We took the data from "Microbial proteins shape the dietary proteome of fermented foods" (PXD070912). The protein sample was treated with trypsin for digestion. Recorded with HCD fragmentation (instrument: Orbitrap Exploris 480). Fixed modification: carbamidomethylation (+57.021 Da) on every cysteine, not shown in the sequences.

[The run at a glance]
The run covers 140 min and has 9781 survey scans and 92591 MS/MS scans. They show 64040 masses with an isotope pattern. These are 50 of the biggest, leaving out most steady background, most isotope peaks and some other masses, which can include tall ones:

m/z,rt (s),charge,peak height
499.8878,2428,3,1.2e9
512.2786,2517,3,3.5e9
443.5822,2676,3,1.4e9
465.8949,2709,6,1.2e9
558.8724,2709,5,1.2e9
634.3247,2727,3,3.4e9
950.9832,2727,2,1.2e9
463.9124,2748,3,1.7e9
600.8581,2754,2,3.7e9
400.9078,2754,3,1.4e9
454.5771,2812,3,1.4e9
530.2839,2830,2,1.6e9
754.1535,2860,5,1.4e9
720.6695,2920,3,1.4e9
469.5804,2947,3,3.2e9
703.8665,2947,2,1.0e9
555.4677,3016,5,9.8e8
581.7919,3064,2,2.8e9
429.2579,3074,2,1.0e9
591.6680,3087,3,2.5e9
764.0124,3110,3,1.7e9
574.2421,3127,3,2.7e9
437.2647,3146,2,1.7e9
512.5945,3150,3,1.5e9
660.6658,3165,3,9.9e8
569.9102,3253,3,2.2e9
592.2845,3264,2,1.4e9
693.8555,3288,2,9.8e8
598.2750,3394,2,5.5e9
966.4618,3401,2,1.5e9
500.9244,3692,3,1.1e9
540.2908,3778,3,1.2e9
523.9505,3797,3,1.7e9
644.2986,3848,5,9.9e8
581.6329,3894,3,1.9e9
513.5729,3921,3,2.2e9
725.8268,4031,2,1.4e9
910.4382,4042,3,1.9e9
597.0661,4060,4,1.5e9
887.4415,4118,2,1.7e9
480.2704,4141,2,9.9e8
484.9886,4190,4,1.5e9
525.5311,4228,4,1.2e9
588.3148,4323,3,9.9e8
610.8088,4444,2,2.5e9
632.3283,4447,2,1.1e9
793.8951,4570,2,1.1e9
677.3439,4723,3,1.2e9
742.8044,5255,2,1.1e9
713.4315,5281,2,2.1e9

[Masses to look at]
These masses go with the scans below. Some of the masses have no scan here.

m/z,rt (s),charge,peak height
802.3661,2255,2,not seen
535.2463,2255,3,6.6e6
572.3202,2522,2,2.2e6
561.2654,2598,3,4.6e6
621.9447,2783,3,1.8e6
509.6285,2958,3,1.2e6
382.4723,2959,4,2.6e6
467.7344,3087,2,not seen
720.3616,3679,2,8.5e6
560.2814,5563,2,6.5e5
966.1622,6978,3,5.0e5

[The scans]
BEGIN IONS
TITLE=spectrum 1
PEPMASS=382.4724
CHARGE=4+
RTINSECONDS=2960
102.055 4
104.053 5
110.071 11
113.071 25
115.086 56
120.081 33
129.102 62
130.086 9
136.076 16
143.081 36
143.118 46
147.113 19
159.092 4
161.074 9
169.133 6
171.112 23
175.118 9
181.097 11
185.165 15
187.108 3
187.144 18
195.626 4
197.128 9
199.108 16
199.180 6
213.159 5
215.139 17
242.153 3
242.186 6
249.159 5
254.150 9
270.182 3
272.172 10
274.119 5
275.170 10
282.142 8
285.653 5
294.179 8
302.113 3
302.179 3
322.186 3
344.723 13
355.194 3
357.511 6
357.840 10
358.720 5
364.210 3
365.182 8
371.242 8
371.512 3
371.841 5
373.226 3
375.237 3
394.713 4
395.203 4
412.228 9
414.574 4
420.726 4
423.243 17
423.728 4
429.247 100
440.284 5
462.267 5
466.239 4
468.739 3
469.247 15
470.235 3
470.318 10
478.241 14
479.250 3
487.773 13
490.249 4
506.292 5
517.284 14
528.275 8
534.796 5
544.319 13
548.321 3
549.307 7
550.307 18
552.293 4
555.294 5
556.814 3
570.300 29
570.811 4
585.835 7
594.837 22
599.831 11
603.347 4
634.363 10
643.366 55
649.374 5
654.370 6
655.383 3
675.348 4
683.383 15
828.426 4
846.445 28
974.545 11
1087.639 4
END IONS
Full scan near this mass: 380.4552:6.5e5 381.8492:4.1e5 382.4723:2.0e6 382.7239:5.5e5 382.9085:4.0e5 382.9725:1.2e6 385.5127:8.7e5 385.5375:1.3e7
Peptide call: AAVPTIKYLTGHGAK
Match confidence: high, 99%
Annotation:
110.071 Imm-H
115.086 a2
129.102 y1-H2O
130.086 y1-NH3
136.076 Imm-Y
143.081 b2
143.118 internal AV-CO
147.113 y1
169.133 internal VP-CO
171.112 internal AV
181.097 internal PT-H2O
187.144 internal TI-CO
197.128 internal VP
199.108 internal PT
215.139 internal TI
242.153 b3
242.186 internal IK
275.170 y3
285.653 y6^2+
322.186 y12^4+
395.203 y4-NH3
412.228 y4
423.728 y8^2+
429.247 y12^3+
440.284 internal PTIK
462.267 y13^3+
469.247 y5
487.773 y9^2+
544.319 y10^2+
552.293 y6-H2O
570.300 y6
585.835 y11-H2O^2+
594.837 y11^2+
603.347 internal PTIKY
634.363 y12-H2O^2+
643.366 y12^2+
683.383 y7
828.426 y8-H2O
846.445 y8
974.545 y9
1087.639 y10

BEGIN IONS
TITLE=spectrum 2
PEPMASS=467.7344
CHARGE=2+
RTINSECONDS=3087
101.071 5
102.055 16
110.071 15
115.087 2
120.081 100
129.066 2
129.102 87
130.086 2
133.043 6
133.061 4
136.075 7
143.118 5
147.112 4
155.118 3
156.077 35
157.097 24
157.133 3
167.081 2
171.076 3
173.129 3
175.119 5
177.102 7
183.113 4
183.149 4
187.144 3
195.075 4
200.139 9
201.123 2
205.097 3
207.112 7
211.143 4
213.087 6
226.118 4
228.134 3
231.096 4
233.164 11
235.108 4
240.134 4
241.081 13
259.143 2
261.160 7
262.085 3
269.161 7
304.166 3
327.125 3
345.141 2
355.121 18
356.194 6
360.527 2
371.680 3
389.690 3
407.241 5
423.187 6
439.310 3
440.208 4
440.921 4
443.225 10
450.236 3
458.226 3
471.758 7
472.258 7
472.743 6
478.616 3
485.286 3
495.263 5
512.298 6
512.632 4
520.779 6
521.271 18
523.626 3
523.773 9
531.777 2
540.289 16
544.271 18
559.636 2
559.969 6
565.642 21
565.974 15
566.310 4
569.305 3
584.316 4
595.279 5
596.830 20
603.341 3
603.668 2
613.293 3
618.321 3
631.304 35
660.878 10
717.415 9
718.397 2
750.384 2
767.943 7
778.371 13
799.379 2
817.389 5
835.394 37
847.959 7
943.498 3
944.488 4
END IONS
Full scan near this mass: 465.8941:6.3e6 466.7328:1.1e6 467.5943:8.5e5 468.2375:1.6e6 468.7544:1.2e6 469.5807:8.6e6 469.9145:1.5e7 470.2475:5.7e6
Peptide call: VGFSTSSLH
Match confidence: high, 99%
Annotation:
110.071 Imm-H
120.081 Imm-F
129.102 a2
156.077 y1
157.097 b2
173.129 internal SL-CO
177.102 internal GF-CO
183.113 internal SL-H2O
201.123 internal SL
205.097 internal GF
207.112 internal FS-CO
235.108 internal FS
269.161 y2
304.166 b3
356.194 y3
389.690 y7^2+
423.187 internal FSTS
443.225 y4
544.271 y5
613.293 y6-H2O
631.304 y6
778.371 y7
817.389 y8-H2O
835.394 y8

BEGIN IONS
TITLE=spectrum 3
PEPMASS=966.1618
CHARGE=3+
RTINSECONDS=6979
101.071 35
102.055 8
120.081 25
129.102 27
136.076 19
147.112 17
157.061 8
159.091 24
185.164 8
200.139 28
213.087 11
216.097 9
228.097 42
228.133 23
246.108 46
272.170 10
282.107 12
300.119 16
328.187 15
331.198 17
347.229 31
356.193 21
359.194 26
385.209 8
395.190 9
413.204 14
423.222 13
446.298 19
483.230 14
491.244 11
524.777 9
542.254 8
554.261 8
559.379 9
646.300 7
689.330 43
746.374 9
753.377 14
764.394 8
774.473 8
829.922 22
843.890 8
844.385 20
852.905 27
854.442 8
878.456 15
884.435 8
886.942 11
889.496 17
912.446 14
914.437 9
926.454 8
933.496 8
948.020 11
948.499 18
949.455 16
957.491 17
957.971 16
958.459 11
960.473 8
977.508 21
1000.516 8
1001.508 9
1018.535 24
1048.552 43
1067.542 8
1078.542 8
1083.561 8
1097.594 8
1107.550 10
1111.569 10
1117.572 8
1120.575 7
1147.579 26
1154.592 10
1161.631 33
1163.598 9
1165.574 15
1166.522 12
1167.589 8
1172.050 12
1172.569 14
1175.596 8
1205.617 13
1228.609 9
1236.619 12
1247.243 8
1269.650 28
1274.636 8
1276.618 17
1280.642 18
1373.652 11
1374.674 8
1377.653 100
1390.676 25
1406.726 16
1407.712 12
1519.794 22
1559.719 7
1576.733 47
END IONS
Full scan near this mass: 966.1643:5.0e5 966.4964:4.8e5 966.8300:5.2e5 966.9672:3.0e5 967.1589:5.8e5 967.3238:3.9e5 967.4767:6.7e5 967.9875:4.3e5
Peptide call: SSALPPLDMPLGGVALPDSLPDYVEQSK
Match confidence: fairly high, 90%
Annotation:
101.071 Imm-Q
102.055 Imm-E
129.102 y1-H2O
136.076 Imm-Y
147.112 y1
157.061 b2-H2O
228.097 b3-H2O
246.108 b3
282.107 internal PDS-H2O
300.119 internal PDS
331.198 a4
359.194 b4
413.204 internal LPDS
423.222 internal PPLD
483.230 y8^2+
491.244 y4
554.261 internal PPLDM
689.330 y12^2+
753.377 y6
912.446 b9
960.473 prec-NH3^3+
1078.542 y9
1107.550 y21-NH3^2+
1163.598 y22-H2O^2+
1165.574 y10
1236.619 b13
1269.650 y24^2+
1377.653 y12
1406.726 b15
1519.794 b16
Probably co-isolated: NLQGENEEEDSGAIVTVK, charge 2, m/z 966.46; its peaks: b2 228.133, y3 347.229, b3 356.193, y4 446.298, b5 542.254, y5 559.379, y8 774.473, y9 889.496, y10 1018.535, y11 1147.579, y12 1276.618, y13 1390.676, y15 1576.733

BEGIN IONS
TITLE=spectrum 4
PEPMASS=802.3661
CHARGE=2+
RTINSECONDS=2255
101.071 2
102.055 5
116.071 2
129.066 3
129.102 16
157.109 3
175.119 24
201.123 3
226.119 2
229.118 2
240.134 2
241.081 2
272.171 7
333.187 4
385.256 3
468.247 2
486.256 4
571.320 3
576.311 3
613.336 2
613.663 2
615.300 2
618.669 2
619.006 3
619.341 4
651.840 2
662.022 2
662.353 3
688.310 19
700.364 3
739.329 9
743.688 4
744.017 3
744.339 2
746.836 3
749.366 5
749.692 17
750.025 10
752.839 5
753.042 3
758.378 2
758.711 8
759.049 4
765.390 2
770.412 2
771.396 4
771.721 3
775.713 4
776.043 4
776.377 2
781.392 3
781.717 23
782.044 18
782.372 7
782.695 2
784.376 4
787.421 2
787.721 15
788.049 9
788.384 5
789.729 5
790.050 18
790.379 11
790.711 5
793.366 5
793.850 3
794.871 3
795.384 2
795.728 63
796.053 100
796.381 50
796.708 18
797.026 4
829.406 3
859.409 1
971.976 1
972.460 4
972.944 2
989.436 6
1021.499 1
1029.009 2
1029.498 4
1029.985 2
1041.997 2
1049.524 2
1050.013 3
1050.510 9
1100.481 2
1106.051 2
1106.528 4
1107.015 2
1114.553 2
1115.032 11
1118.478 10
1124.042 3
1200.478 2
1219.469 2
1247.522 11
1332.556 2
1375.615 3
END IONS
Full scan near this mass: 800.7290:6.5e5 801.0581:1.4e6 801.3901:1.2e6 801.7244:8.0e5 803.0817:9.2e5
Peptide call: VEKEECEEGEIPR
Match confidence: high, 99%
Annotation:
102.055 Imm-E
157.109 y1-H2O
175.119 y1
201.123 a2
229.118 b2
272.171 y2
385.256 y3
468.247 b4-H2O
486.256 b4
571.320 y5
615.300 b5
688.310 y11^2+
700.364 y6
752.839 y12^2+
793.366 prec-H2O^2+
793.850 prec-NH3^2+
829.406 y7
989.436 y8
1118.478 y9
1219.469 b10
1247.522 y10
1332.556 b11
1375.615 y11

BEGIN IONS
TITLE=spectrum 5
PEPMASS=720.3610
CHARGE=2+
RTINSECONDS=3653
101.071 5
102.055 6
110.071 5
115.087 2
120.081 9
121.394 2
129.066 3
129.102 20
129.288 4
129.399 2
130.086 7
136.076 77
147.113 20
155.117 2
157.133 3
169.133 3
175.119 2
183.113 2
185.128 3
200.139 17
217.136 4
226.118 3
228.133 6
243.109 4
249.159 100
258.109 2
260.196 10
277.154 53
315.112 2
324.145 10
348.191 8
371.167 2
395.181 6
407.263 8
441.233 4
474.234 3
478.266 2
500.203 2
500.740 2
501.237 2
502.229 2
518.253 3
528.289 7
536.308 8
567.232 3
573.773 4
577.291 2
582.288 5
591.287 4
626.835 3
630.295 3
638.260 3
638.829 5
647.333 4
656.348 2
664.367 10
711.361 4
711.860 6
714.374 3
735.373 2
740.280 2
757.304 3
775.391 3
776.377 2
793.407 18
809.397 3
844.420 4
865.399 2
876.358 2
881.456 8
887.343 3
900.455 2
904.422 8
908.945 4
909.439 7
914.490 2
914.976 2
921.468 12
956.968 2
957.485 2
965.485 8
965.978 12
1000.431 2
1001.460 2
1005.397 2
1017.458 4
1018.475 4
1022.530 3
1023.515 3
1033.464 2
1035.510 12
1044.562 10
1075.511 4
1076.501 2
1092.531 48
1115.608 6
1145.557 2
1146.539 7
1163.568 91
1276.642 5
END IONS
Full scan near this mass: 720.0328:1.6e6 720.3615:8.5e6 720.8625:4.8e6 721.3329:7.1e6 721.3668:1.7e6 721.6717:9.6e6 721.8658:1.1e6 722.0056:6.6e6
Peptide call: YLAGNQEQEFLK
Match confidence: high, 99%
Annotation:
101.071 Imm-Q
102.055 Imm-E
120.081 Imm-F
129.066 internal AG
129.102 y1-H2O
130.086 y1-NH3
136.076 Imm-Y
147.113 y1
157.133 internal LA-CO
185.128 internal LA
243.109 internal NQ
249.159 a2
258.109 internal QE
260.196 y2
277.154 b2
348.191 b3
371.167 internal AGNQ
407.263 y3
502.229 b5-NH3
518.253 y8^2+
536.308 y4
573.773 y10-NH3^2+
582.288 y10^2+
638.829 y11^2+
647.333 y5-NH3
664.367 y5
711.361 prec-H2O^2+
711.860 prec-H2O^2+ iso1
775.391 y6-H2O
776.377 y6-NH3
793.407 y6
904.422 b8
921.468 y7
1018.475 y8-NH3
1033.464 b9
1035.510 y8
1075.511 y9-NH3
1092.531 y9
1145.557 y10-H2O
1146.539 y10-NH3
1163.568 y10
1276.642 y11

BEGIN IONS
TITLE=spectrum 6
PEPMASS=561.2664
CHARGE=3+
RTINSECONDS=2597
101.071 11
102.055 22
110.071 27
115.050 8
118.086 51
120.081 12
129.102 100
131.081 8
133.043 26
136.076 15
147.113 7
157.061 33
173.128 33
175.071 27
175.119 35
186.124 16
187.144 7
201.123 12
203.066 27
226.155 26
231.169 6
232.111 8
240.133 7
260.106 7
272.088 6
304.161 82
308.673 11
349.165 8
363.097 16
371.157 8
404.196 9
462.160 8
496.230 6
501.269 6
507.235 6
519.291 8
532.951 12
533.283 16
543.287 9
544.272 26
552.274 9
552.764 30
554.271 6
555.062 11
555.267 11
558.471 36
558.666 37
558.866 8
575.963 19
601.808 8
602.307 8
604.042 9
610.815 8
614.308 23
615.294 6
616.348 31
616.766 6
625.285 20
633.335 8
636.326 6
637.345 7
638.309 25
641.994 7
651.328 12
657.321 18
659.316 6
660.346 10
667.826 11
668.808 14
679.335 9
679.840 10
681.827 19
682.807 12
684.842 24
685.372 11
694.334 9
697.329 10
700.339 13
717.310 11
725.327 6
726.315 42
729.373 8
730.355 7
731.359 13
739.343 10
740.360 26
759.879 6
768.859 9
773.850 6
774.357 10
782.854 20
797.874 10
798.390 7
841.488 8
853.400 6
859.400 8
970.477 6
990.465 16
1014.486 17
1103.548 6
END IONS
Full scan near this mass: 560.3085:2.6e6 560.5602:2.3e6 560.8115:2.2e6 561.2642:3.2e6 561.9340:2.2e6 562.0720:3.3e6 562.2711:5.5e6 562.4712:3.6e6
Peptide call: SDCVIHTHKEEDLV
Match confidence: high, 99%
Annotation:
102.055 Imm-E
110.071 Imm-H
118.086 y1
133.043 Imm-C(cam)
175.071 a2
203.066 b2
231.169 y2
363.097 b3
462.160 b4
554.271 y9^2+
555.267 prec-H2O^3+
601.808 y10-H2O^2+
602.307 y10-NH3^2+
610.815 y10^2+
660.346 y11^2+
668.808 b11^2+
717.310 b12-H2O^2+
726.315 b12^2+
731.359 y12-H2O^2+
740.360 y12^2+
773.850 b13-H2O^2+
774.357 b13-NH3^2+
782.854 b13^2+
797.874 y13^2+
970.477 y8

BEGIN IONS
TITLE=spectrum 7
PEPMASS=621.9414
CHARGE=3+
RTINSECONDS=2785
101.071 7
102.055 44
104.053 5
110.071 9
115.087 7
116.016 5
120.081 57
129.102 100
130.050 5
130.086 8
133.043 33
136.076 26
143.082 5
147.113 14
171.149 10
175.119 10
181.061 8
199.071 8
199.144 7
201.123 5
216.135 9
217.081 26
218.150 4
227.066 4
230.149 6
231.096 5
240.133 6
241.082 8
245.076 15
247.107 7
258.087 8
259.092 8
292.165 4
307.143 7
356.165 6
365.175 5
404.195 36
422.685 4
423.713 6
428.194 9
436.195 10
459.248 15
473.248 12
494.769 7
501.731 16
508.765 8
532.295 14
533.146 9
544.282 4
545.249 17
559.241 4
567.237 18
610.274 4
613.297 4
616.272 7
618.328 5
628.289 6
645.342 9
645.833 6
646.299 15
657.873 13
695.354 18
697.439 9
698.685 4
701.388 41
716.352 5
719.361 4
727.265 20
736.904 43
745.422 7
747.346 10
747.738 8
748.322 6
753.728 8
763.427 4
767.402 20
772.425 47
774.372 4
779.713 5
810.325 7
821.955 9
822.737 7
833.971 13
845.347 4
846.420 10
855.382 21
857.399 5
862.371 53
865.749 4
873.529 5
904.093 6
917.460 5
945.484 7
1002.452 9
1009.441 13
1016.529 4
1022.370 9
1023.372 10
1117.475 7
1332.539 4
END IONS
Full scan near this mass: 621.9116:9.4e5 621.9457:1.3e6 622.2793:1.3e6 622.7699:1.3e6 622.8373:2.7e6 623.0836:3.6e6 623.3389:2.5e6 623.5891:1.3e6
Peptide call: RCLDTTDFCYKPCK
Match confidence: high, 99%
Annotation:
120.081 Imm-F
129.102 y1-H2O
130.086 y1-NH3
133.043 Imm-C(cam)
136.076 Imm-Y
147.113 y1
307.143 y2
365.175 b6-H2O^2+
404.195 y3
422.685 b7-H2O^2+
428.194 y6^2+
501.731 y7^2+
532.295 y4
545.249 b4
559.241 y8^2+
616.272 prec-NH3^3+
628.289 b5-H2O
646.299 b5
695.354 y5
747.346 b6
845.347 b7-NH3
855.382 y6
862.371 b7
1002.452 y7
1009.441 b8
1117.475 y8
1332.539 b10

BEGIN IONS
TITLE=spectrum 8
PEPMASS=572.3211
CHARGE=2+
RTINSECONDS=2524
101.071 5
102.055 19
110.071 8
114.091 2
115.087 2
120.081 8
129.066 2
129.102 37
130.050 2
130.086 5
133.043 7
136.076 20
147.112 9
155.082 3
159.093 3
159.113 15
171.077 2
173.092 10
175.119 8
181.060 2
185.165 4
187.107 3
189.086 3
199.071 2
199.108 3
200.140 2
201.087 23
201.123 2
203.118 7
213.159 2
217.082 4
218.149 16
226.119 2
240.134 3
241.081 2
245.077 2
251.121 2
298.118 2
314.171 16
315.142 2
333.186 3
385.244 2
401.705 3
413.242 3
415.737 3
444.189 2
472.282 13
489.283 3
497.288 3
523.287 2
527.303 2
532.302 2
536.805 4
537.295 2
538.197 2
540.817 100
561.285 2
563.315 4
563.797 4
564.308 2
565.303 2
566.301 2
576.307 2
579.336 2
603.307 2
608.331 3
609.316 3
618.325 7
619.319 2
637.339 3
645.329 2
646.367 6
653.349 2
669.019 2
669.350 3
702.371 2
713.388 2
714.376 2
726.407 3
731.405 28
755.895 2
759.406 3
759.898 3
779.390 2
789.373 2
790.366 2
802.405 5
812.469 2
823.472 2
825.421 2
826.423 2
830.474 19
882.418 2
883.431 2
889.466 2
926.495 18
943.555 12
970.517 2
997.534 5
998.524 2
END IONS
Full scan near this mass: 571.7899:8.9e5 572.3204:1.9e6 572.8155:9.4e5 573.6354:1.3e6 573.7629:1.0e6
Peptide call: AELVLERDAK
Match confidence: high, 99%
Annotation:
102.055 Imm-E
129.102 y1-H2O
130.086 y1-NH3
147.112 y1
173.092 a2
200.140 y2-H2O
201.087 b2
201.123 y2-NH3
218.149 y2
314.171 b3
385.244 a4
413.242 b4
415.737 y7^2+
472.282 y8^2+
489.283 y4
536.805 y9^2+
563.315 prec-H2O^2+
618.325 y5
713.388 y6-H2O
714.376 y6-NH3
731.405 y6
812.469 y7-H2O
830.474 y7
926.495 b8
943.555 y8
997.534 b9

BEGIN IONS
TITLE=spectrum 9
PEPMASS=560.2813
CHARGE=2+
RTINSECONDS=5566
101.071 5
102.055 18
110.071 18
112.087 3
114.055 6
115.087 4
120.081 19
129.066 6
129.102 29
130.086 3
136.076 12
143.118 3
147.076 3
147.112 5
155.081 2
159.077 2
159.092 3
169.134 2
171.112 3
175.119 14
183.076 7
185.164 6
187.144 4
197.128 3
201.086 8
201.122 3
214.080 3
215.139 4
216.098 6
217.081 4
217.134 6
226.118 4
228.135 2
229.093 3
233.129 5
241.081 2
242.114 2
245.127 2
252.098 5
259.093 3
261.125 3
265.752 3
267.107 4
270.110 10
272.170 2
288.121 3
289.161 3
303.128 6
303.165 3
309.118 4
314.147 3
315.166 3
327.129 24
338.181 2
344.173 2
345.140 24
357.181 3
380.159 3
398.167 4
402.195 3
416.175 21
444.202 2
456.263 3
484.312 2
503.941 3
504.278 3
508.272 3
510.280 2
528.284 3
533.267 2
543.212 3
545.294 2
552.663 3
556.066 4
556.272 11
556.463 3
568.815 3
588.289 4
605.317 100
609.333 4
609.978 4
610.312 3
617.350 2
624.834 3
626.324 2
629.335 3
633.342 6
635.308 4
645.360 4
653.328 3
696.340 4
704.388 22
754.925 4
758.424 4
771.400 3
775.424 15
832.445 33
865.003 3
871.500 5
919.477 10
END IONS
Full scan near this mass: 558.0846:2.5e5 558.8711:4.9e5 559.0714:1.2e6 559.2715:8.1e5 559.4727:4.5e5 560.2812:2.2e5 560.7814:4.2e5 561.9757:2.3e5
Peptide call: [Acetyl]-ASSGAVPFWR
Match confidence: high, 99%
Annotation:
101.071 internal GA-CO
112.087 Imm-R-NH3
114.055 b1
120.081 Imm-F
129.066 internal GA
143.118 internal AV-CO
159.092 Imm-W
169.134 internal VP-CO
171.112 internal AV
175.119 y1
183.076 b2-H2O
197.128 internal VP
201.086 b2
216.098 internal SGA
217.134 internal PF-CO
228.135 internal GAV
245.127 internal PF
270.110 b3-H2O
288.121 b3
303.128 internal SSGA
315.166 internal SGAV
327.129 b4-H2O
344.173 y2-NH3
345.140 b4
398.167 b5-H2O
416.175 b5
508.272 y3
588.289 y4-NH3
605.317 y4
704.388 y5
775.424 y6
832.445 y7
919.477 y8

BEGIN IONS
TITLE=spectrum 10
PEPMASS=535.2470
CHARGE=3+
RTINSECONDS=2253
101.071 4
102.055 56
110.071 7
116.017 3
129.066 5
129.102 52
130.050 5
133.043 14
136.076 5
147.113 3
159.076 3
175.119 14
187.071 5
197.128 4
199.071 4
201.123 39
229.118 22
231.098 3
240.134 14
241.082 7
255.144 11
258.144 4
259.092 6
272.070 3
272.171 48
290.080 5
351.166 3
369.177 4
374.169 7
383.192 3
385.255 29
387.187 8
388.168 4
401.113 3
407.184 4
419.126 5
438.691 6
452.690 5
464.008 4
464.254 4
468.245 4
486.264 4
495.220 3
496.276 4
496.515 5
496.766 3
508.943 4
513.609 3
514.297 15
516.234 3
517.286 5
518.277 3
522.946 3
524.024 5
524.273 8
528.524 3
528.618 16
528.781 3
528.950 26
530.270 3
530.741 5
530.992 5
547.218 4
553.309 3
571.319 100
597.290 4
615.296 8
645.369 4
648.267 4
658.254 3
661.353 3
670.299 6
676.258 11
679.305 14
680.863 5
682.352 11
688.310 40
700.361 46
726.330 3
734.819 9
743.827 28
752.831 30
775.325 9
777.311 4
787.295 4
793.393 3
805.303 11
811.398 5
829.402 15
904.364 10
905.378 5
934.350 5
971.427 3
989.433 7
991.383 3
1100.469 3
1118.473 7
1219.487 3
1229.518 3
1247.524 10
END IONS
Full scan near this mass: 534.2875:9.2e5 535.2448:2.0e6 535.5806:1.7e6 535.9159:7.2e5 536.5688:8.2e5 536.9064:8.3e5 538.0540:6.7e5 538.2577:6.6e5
The same neutral mass as scan 4, in a different charge state and at about the same time. The peaks in common include scan 4's y5, y6, y7, y8, y9, y10, y11^2+ and y12^2+.
Peptide call: VEKEECEEGEIPR
Match confidence: high, 99%
Annotation:
102.055 Imm-E
133.043 Imm-C(cam)
159.076 internal EG-CO
175.119 y1
187.071 internal EG
201.123 a2
229.118 b2
231.098 internal EE-CO
240.134 internal EK-H2O
241.082 internal EE-H2O
255.144 y2-NH3
258.144 internal EK
259.092 internal EE
272.070 internal EC-H2O
272.171 y2
290.080 internal EC
369.177 internal EKE-H2O
385.255 y3
387.187 internal EKE
388.168 b6^2+
452.690 b7^2+
468.245 b4-H2O
495.220 y8^2+
514.297 y4
547.218 internal KEEC
553.309 y5-H2O
571.319 y5
597.290 b5-H2O
615.296 b5
679.305 y11-H2O^2+
682.352 y6-H2O
688.310 y11^2+
700.361 y6
743.827 y12-H2O^2+
752.831 y12^2+
775.325 b6
811.398 y7-H2O
829.402 y7
904.364 b7
971.427 y8-H2O
989.433 y8
1100.469 y9-H2O
1118.473 y9
1229.518 y10-H2O
1247.524 y10

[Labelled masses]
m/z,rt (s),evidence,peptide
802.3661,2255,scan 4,VEKEECEEGEIPR
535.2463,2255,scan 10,VEKEECEEGEIPR
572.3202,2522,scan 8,AELVLERDAK
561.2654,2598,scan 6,SDCVIHTHKEEDLV
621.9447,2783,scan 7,RCLDTTDFCYKPCK
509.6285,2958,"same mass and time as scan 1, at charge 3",AAVPTIKYLTGHGAK
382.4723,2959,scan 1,AAVPTIKYLTGHGAK
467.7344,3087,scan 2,VGFSTSSLH
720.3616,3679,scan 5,YLAGNQEQEFLK
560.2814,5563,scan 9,[Acetyl]-ASSGAVPFWR
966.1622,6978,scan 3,SSALPPLDMPLGGVALPDSLPDYVEQSK